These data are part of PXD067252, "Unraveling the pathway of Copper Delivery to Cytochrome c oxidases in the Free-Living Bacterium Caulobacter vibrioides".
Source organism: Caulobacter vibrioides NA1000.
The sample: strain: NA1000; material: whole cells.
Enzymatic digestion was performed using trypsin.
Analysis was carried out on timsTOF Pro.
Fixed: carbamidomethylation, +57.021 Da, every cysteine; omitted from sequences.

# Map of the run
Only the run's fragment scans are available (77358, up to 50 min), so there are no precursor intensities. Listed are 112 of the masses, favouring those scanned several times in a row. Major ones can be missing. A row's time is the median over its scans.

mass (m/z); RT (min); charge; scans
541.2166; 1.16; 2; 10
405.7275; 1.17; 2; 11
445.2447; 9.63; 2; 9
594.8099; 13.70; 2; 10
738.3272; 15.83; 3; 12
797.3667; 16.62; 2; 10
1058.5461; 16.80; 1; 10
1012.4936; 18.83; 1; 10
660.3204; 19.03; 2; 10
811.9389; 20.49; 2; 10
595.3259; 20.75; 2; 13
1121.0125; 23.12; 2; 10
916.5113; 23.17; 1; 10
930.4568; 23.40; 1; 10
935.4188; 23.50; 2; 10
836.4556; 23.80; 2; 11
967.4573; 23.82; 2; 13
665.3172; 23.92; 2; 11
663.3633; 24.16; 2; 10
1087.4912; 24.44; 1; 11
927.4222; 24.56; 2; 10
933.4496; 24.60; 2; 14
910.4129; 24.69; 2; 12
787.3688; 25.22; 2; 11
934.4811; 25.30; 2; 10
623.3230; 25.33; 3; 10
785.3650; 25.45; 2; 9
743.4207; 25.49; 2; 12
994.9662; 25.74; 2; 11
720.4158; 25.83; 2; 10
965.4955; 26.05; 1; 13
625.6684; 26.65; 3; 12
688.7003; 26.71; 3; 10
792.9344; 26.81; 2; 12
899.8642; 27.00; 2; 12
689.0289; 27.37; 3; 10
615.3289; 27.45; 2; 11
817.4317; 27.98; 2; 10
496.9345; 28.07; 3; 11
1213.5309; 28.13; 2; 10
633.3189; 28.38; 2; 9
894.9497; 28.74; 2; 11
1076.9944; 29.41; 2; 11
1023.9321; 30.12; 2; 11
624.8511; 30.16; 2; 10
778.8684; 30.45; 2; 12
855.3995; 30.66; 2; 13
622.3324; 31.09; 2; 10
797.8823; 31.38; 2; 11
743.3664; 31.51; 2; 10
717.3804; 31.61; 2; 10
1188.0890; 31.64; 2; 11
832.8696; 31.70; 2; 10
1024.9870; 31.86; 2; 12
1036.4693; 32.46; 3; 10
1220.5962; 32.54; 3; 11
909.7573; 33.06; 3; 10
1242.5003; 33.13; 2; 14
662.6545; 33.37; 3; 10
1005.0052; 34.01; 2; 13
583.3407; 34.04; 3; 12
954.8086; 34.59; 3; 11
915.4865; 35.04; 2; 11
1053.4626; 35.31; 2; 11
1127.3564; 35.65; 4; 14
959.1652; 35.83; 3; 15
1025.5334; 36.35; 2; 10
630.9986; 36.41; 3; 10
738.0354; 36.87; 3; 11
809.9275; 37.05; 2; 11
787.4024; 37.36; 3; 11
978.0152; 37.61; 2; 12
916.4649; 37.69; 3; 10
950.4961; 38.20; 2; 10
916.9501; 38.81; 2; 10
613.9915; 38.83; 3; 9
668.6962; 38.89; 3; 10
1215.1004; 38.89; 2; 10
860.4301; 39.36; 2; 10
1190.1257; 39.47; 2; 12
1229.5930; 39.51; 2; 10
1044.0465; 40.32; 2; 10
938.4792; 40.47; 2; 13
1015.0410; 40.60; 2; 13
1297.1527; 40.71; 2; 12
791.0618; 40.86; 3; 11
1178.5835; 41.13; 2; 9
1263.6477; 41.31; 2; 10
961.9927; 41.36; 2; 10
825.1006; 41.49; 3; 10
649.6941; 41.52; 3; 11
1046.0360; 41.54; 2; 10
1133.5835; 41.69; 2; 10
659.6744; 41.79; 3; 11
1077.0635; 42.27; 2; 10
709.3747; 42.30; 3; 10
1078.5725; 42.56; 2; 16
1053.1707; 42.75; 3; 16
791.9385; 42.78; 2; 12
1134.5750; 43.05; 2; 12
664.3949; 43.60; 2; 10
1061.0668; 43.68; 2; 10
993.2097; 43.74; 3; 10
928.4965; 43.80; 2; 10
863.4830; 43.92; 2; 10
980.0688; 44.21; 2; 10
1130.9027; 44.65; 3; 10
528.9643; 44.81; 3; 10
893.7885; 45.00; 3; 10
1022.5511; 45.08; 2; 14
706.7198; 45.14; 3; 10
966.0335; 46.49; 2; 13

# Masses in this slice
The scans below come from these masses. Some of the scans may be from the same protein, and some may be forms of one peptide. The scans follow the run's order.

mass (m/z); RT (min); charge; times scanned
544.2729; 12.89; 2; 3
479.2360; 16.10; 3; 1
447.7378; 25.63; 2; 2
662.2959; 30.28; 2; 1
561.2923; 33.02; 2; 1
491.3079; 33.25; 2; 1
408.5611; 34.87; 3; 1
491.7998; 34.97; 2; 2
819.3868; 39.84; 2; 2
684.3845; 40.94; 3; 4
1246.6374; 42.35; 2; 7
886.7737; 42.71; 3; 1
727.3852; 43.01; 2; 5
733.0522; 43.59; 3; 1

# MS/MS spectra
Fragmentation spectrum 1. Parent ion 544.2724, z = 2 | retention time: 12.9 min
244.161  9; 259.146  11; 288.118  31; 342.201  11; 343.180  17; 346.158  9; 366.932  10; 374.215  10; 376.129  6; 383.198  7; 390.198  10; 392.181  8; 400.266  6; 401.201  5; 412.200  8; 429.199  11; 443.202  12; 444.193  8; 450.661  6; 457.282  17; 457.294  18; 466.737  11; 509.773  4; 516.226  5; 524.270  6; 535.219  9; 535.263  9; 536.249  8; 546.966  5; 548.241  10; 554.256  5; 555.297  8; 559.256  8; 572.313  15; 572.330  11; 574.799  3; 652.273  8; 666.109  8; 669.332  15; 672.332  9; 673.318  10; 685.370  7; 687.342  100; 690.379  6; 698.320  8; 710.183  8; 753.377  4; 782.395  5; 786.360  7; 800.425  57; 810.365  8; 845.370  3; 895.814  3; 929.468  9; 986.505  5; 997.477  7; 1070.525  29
Peptide candidates:
#1 TGEIN[Deamidated]DGRPK [0.99]
Protein: Leucine--tRNA ligase (leuS, B8GW27)
Ion assignments: b3 at 288.12 | y3 at 400.27 | b4 at 401.20 | b5 at 516.23 | parent-H2O++ at 535.26 | y5 at 572.31 | y6-H2O at 669.33 | y6 at 687.34 | y7 at 800.43 | y8 at 929.47

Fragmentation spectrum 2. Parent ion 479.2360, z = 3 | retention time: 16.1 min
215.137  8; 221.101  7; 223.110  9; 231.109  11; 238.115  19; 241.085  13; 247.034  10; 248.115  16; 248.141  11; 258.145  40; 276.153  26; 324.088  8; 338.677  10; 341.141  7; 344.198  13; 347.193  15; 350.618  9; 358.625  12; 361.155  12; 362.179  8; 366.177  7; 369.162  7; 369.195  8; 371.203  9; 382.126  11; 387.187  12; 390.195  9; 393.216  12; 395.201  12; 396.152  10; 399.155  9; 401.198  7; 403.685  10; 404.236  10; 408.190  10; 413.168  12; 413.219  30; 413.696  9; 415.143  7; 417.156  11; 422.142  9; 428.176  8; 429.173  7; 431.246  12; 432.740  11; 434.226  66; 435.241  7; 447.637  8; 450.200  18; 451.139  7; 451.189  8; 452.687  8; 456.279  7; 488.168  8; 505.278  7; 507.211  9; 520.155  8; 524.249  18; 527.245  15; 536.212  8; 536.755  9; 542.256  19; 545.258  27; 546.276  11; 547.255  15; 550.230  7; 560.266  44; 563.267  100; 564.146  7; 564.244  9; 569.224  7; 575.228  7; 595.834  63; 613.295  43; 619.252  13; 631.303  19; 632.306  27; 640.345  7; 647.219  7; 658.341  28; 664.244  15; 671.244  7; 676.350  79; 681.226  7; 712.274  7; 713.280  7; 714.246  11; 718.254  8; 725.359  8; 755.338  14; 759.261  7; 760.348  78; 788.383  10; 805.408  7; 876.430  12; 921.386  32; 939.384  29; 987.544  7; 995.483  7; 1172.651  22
Peptide candidates:
#1 KGGTSEAEIESAEK [0.99]
Protein: Leucine--tRNA ligase (leuS, B8GW27)
Ion assignments: y2-H2O at 258.15 | y2 at 276.15 | y6++ at 338.68 | b4 at 344.20 | y3 at 347.19 | b5-H2O at 413.22 | y4 at 434.23 | b6-H2O at 542.26 | b11++ at 545.26 | b6 at 560.27 | y5 at 563.27 | b7-H2O at 613.30 | b7 at 631.30 | y6-H2O at 658.34 | y6 at 676.35 | b8 at 760.35 | y8 at 876.43

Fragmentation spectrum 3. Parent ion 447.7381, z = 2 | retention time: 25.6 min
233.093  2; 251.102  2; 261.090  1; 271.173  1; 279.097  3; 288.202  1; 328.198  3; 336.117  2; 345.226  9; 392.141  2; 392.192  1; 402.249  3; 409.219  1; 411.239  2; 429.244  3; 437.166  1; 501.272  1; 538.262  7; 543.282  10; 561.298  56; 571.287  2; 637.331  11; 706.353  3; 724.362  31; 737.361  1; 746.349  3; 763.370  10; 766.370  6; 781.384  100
Peptide candidates:
#1 LGYDTGLR [0.99]
Protein: Leucine--tRNA ligase (leuS, B8GW27)
Ion assignments: internal YD-CO at 251.10 | y2-NH3 at 271.17 | internal YD at 279.10 | y2 at 288.20 | y3-NH3 at 328.20 | internal GYD at 336.12 | y3 at 345.23 | y4-NH3 at 429.24 | internal GYDT at 437.17 | y5-H2O at 543.28 | y5 at 561.30 | y6-H2O at 706.35 | y6 at 724.36 | y7-H2O at 763.37 | y7 at 781.38

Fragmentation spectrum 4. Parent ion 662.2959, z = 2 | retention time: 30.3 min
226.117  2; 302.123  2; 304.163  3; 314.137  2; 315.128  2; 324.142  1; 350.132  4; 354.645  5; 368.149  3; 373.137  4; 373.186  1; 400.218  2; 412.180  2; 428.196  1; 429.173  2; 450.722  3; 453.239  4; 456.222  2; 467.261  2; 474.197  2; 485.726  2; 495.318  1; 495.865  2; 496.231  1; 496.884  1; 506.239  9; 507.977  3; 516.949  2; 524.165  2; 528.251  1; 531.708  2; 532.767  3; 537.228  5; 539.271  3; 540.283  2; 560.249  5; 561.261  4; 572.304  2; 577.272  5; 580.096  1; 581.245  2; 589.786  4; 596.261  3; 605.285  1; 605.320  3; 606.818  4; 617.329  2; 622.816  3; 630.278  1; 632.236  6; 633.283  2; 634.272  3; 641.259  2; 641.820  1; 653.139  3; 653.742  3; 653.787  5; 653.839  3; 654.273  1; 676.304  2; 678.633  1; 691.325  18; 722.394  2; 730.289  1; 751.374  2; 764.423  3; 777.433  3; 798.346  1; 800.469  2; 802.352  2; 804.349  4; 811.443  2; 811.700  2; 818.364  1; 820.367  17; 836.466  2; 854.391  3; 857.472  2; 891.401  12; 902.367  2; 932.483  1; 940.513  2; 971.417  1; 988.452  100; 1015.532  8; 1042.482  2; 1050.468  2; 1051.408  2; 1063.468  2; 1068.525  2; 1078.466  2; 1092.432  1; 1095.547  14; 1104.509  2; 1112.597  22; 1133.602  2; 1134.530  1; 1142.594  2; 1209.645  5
Peptide candidates:
#1 FGMPAENAAMER [0.99]
Protein: Leucine--tRNA ligase (leuS, B8GW27)
Ion assignments: y2 at 304.16 | internal AEN at 315.13 | internal PAEN at 412.18 | y9-H2O++ at 485.73 | y4 at 506.24 | y10++ at 560.25 | y5 at 577.27 | parent-NH3++ at 653.79 | y6 at 691.33 | b7-NH3 at 730.29 | y7-H2O at 802.35 | b8 at 818.36 | y7 at 820.37 | y8 at 891.40 | y9-NH3 at 971.42 | y9 at 988.45

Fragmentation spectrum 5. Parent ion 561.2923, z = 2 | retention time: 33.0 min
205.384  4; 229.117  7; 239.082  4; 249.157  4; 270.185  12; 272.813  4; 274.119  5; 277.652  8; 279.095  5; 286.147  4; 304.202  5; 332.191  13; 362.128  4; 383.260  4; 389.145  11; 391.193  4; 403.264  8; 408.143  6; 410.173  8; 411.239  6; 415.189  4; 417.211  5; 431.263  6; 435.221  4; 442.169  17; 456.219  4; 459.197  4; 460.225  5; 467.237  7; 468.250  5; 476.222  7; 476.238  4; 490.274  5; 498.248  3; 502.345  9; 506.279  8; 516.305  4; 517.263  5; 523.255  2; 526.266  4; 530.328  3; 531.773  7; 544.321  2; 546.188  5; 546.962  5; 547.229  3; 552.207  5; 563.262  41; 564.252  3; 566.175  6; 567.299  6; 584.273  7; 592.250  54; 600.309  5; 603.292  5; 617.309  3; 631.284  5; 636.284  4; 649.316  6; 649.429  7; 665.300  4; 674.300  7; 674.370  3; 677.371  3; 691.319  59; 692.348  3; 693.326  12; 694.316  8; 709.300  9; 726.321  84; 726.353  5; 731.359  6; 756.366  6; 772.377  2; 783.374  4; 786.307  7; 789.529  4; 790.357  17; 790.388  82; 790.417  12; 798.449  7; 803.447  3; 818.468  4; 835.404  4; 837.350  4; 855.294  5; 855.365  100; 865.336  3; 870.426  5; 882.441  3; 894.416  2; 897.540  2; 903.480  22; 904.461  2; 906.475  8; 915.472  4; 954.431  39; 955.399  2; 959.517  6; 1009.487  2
Peptide candidates:
#1 AFLVVCEQR [0.98]
Protein: Transcriptional regulator CztR (cztR, A0A0H3CDL3)
Ion assignments: y2-NH3 at 286.15 | a3 at 304.20 | b3 at 332.19 | internal VCE at 389.15 | y3-NH3 at 415.19 | b4 at 431.26 | y8-NH3++ at 517.26 | b5 at 530.33 | y4 at 592.25 | y5-NH3 at 674.30 | y5 at 691.32 | y6-H2O at 772.38 | y6 at 790.39 | y7 at 903.48

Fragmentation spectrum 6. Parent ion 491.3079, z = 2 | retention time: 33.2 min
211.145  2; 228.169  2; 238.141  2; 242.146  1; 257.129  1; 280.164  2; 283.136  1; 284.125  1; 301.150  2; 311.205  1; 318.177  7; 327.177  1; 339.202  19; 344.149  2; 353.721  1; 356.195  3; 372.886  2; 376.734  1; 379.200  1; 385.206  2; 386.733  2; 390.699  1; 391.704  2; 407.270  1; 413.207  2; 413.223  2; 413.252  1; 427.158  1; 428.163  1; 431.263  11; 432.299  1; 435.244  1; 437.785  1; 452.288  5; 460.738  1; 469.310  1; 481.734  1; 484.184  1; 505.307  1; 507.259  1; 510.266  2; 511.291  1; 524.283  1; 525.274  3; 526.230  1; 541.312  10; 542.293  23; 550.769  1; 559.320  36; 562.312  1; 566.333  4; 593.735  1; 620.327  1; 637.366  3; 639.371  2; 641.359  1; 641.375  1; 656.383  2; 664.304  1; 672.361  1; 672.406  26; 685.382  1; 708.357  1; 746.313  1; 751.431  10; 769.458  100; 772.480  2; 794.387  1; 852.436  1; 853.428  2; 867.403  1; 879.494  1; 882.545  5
Peptide candidates:
#1 VLPIQINGK [0.99]
Protein: Leucine--tRNA ligase (leuS, B8GW27)
Ion assignments: internal LP at 211.15 | y5++ at 280.16 | y3-NH3 at 301.15 | y3 at 318.18 | internal PIQ at 339.20 | internal QIN at 356.20 | y4-H2O at 413.25 | y4 at 431.26 | internal LPIQ at 452.29 | y5-NH3 at 542.29 | y5 at 559.32 | internal PIQIN at 566.33 | y6 at 672.41 | y7 at 769.46 | y8 at 882.55

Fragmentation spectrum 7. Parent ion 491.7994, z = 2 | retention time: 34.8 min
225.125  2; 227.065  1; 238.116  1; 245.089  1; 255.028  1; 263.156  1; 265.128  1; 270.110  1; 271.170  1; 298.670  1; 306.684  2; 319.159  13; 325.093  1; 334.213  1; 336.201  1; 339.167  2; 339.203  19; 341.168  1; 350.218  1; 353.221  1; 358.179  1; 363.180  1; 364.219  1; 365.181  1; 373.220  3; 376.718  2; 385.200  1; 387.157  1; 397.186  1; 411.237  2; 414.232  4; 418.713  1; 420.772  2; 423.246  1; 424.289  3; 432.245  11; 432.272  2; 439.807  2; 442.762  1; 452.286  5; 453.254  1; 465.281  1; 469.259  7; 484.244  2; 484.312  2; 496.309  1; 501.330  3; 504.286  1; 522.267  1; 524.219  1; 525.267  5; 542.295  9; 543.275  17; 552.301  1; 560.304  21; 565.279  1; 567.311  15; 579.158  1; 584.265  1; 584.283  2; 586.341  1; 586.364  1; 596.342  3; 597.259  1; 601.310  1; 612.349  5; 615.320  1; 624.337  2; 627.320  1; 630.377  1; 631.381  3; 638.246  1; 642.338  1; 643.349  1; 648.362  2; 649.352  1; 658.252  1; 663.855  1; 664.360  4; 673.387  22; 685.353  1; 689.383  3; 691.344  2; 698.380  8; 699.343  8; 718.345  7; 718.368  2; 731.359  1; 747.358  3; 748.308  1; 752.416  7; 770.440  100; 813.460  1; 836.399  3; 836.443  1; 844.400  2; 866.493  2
Against scan 6, this peptide measures about 0.98 Da heavier. Shifted by that mass: scan 6's y3 to 319.16, y4 to 432.25, y5 to 560.30, y6 to 673.39, y7 to 770.44.
Peptide candidates:
#1 VLPIQIN[Deamidated]GK [0.95]
Protein: Leucine--tRNA ligase (leuS, B8GW27)
Ion assignments: y3 at 319.16 | internal PIQ at 339.20 | y4-H2O at 414.23 | y4 at 432.25 | internal LPIQ at 452.29 | y5-NH3 at 543.28 | y5 at 560.30 | internal PIQIN[Deamidated] at 567.31 | internal PIQIN[Deamidated]G at 624.34 | y6 at 673.39 | y7 at 770.44 | y8-NH3 at 866.49

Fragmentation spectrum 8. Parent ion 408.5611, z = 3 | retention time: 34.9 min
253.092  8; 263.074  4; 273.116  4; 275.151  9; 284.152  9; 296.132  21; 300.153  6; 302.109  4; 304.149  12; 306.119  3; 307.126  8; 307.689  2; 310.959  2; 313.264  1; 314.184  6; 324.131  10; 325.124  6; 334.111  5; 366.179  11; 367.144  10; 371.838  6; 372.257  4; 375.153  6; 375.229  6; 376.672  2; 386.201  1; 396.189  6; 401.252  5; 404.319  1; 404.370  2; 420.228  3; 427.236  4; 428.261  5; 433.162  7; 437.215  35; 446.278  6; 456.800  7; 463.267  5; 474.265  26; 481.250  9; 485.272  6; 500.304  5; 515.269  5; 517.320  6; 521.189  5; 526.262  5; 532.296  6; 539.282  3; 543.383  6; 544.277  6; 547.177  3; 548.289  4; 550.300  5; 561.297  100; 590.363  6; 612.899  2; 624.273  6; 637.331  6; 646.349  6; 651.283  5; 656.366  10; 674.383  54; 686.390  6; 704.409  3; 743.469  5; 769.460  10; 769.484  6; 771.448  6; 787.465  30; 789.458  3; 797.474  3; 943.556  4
Peptide candidates:
#1 LADHILSALDR [0.99]
Protein: Transcriptional regulator CztR (cztR, A0A0H3CDL3)
Ion assignments: internal DH at 253.09 | y2-NH3 at 273.12 | b3 at 300.15 | internal ADH at 324.13 | internal DHI at 366.18 | y3-NH3 at 386.20 | b4 at 437.22 | y4 at 474.27 | b5-H2O at 532.30 | y5-NH3 at 544.28 | b5 at 550.30 | y5 at 561.30 | y6-H2O at 656.37 | y6 at 674.38 | y7-H2O at 769.46 | y7 at 787.47

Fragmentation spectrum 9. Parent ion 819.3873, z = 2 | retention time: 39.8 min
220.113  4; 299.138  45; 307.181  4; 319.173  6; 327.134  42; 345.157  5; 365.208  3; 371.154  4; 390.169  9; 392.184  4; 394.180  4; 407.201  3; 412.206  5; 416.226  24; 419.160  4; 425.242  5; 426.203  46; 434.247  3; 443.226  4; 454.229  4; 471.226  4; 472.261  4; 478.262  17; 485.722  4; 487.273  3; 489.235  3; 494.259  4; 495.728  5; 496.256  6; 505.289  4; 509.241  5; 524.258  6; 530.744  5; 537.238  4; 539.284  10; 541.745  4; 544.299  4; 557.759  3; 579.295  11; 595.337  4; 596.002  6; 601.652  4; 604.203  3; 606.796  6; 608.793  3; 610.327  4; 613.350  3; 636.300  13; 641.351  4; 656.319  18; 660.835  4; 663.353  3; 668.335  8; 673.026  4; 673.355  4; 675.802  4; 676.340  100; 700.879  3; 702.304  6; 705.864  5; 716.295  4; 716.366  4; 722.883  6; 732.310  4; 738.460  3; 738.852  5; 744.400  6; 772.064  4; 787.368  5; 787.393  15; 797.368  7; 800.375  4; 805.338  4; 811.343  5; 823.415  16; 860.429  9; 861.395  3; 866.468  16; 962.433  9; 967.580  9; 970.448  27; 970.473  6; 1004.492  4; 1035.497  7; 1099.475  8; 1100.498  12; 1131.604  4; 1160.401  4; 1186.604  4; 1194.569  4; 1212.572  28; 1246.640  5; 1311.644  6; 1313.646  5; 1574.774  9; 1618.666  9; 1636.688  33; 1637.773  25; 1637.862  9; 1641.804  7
Peptide candidates:
#1 YYVLEM[Oxidation]FPYPSGR [0.99]
Protein: Leucine--tRNA ligase (leuS, B8GW27)
Ion assignments: a2 at 299.14 | y3 at 319.17 | b2 at 327.13 | internal LEM[Oxidation] at 390.17 | y7++ at 412.21 | y4 at 416.23 | b3 at 426.20 | y8++ at 485.72 | internal VLEM[Oxidation] at 489.24 | internal LEM[Oxidation]F at 537.24 | b4 at 539.28 | y5 at 579.30 | y10++ at 606.80 | y11++ at 656.32 | b5 at 668.34 | y6 at 676.34 | parent-CH4SO++ at 787.39 | b6-H2O at 797.37 | y7 at 823.42 | b7 at 962.43 | y8 at 970.45 | y9-CH4SO at 1035.50 | y9 at 1099.48 | y10-H2O at 1194.57 | y10 at 1212.57 | y11 at 1311.64 | parent at 1637.77

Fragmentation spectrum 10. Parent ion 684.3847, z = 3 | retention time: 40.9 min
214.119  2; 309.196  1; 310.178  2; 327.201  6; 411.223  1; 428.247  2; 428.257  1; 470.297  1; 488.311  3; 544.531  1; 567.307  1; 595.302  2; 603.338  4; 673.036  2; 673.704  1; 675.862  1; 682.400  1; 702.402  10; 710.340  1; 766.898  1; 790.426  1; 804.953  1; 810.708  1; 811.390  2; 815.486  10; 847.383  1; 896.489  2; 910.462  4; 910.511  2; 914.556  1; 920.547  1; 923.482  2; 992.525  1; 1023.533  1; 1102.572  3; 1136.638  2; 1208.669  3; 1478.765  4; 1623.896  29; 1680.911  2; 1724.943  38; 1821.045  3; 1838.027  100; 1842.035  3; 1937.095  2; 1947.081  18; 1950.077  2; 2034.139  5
Peptide candidates:
#1 NVLTPRPETEVIVDEVLK [0.99]
Protein: Release factor glutamine methyltransferase (prmC, Q9A9T7)
Ion assignments: b2 at 214.12 | b3-NH3 at 310.18 | b3 at 327.20 | b4-NH3 at 411.22 | b4 at 428.25 | y4-H2O at 470.30 | y4 at 488.31 | y5 at 603.34 | y6 at 702.40 | y7 at 815.49 | y16-H2O++ at 910.51 | y8 at 914.56 | y14 at 1623.90 | y15 at 1724.94 | y16 at 1838.03 | y17 at 1937.10

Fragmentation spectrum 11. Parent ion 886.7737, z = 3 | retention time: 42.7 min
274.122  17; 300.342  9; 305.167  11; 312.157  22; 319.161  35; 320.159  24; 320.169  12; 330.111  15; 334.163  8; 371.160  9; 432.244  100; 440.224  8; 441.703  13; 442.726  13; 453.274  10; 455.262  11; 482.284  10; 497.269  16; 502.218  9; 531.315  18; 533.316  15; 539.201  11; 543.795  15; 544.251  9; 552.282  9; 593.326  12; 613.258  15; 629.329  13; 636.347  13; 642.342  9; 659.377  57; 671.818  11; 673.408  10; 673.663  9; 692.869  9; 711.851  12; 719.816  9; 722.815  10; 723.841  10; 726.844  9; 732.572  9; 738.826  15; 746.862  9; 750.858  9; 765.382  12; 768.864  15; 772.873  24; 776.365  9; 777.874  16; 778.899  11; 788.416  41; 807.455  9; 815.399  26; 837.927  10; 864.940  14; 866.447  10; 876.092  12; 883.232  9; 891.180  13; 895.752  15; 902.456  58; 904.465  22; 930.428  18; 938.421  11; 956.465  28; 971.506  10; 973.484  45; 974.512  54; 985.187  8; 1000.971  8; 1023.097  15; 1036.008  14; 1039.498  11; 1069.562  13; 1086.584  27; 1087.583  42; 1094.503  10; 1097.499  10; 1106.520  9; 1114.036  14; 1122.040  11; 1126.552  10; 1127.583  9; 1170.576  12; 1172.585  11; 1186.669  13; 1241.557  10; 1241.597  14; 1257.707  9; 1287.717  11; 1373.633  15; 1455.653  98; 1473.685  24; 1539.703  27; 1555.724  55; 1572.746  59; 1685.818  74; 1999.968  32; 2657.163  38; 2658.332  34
Peptide candidates:
#1 KEASVNWDPVDMTVLANEQVIDGK [0.99]
Protein: Leucine--tRNA ligase (leuS, B8GW27)
Ion assignments: b3-NH3 at 312.16 | y3 at 319.16 | y4 at 432.24 | y8-H2O++ at 442.73 | b5-H2O at 497.27 | y5 at 531.32 | y10++ at 543.80 | y11++ at 593.33 | b6 at 629.33 | y6-NH3 at 642.34 | y6 at 659.38 | b14-H2O++ at 777.87 | y7 at 788.42 | b7 at 815.40 | y16++ at 864.94 | y8 at 902.46 | b8 at 930.43 | y9-NH3 at 956.47 | y9 at 973.48 | y10-NH3 at 1069.56 | y10 at 1086.58 | b20++ at 1114.04 | y20++ at 1122.04 | b10 at 1126.55 | b21++ at 1170.58 | b11 at 1241.60 | b13-H2O at 1455.65 | b13 at 1473.69 | b14-NH3 at 1555.72 | b14 at 1572.75 | b15 at 1685.82 | b18 at 1999.97

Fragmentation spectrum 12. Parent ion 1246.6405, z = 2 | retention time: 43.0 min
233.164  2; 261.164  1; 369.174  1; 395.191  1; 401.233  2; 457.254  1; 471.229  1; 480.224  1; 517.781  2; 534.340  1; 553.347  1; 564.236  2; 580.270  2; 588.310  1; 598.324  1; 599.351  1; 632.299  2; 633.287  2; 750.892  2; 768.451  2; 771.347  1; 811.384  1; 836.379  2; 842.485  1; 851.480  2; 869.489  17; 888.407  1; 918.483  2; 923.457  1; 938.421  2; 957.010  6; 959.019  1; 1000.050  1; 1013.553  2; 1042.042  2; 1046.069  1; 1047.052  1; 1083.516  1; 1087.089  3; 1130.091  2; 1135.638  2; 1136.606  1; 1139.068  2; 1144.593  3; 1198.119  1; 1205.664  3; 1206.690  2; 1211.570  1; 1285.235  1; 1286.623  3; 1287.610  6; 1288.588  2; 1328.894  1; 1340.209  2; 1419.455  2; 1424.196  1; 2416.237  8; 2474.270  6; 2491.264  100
Peptide candidates: unidentified

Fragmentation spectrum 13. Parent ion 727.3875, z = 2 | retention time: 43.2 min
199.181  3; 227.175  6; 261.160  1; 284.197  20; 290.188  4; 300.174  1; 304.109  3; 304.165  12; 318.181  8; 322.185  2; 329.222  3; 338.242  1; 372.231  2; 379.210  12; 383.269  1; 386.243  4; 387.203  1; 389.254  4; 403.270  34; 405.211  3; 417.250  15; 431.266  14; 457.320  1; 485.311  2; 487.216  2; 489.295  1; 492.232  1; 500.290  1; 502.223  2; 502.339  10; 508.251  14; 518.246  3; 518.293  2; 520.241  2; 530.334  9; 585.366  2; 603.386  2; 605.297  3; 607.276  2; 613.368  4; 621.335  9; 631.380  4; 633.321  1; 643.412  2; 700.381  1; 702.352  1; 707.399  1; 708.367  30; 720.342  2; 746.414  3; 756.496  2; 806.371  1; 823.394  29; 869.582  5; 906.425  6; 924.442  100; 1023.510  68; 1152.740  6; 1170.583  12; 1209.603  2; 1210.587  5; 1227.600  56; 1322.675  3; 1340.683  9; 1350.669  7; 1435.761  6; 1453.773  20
Peptide candidates:
#1 LIGFVTDSIEGFR [0.99]
Protein: Leucine--tRNA ligase (leuS, B8GW27)
Ion assignments: a2 at 199.18 | b2 at 227.18 | b3 at 284.20 | internal GFV at 304.17 | internal IGF at 318.18 | y2 at 322.19 | y3 at 379.21 | a4 at 403.27 | internal GFVT at 405.21 | internal IGFV at 417.25 | b4 at 431.27 | a5 at 502.34 | y4 at 508.25 | b5 at 530.33 | a6 at 603.39 | y11-H2O++ at 605.30 | b6-H2O at 613.37 | y5 at 621.34 | b6 at 631.38 | y6 at 708.37 | b7 at 746.41 | y7-NH3 at 806.37 | y7 at 823.39 | y8-H2O at 906.43 | y8 at 924.44 | y9 at 1023.51 | y10 at 1170.58 | y11 at 1227.60 | y12-H2O at 1322.68 | y12 at 1340.68 | parent at 1453.77

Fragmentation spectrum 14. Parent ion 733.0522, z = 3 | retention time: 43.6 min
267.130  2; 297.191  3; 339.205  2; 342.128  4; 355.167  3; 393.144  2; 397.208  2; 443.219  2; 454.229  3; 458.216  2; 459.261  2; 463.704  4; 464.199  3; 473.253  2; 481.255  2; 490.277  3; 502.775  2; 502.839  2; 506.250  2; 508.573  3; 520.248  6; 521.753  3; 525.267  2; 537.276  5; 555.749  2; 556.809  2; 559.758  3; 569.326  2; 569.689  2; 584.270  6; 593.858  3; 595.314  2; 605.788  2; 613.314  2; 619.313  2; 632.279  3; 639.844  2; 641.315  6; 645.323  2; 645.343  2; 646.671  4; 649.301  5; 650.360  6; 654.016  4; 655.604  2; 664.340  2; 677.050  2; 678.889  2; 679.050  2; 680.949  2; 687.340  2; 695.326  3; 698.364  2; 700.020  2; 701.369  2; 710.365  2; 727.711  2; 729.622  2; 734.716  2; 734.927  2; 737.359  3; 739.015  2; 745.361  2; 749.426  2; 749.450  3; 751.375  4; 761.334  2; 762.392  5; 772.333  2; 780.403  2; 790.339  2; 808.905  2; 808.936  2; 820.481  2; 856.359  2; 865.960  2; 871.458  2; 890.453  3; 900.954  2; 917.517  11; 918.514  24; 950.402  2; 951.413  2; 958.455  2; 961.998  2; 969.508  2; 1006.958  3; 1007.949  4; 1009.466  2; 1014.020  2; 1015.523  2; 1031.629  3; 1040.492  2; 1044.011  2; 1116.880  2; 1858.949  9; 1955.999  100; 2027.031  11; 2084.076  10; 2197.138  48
Peptide candidates:
#1 LGAPEDFATQHLPAVLGSFAR [0.99]
Protein: Transcriptional regulator CztR (cztR, A0A0H3CDL3)
Ion assignments: b4 at 339.21 | internal PED at 342.13 | y9++ at 459.26 | y5-NH3 at 520.25 | y5 at 537.28 | b11++ at 584.27 | y12-NH3++ at 639.84 | y6 at 650.36 | y7 at 749.43 | y8 at 820.48 | y9 at 917.52 | y18-H2O++ at 969.51 | y19++ at 1014.02 | y17 at 1858.95 | y18 at 1956.00 | y19 at 2027.03 | y20 at 2084.08 | parent at 2197.14

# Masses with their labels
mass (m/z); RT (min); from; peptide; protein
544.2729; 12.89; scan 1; TGEIN[Deamidated]DGRPK; leuS
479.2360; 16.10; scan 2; KGGTSEAEIESAEK; leuS
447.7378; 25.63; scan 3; LGYDTGLR; leuS
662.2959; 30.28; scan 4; FGMPAENAAMER; leuS
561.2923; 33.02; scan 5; AFLVVCEQR; cztR
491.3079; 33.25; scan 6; VLPIQINGK; leuS
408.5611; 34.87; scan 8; LADHILSALDR; cztR
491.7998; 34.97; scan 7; VLPIQIN[Deamidated]GK; leuS
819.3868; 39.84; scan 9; YYVLEM[Oxidation]FPYPSGR; leuS
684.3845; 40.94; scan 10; NVLTPRPETEVIVDEVLK; prmC
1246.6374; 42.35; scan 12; unknown; -
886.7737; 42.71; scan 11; KEASVNWDPVDMTVLANEQVIDGK; leuS
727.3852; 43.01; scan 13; LIGFVTDSIEGFR; leuS
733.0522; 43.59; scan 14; LGAPEDFATQHLPAVLGSFAR; cztR

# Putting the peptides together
- Scans 1, 2, 3, 4, 6, 7, 9, 11 and 13: 8 peptides of Leucine--tRNA ligase (leuS, B8GW27). These scans cover residues 25-47, 82-93, 152-175, 292-313, 708-720 and 802-810 of its 861 residues.
- Scans 5, 8 and 14: 3 peptides of Transcriptional regulator CztR (cztR, A0A0H3CDL3). These scans cover residues 14-22, 99-119 and 275-285 of its 301 residues.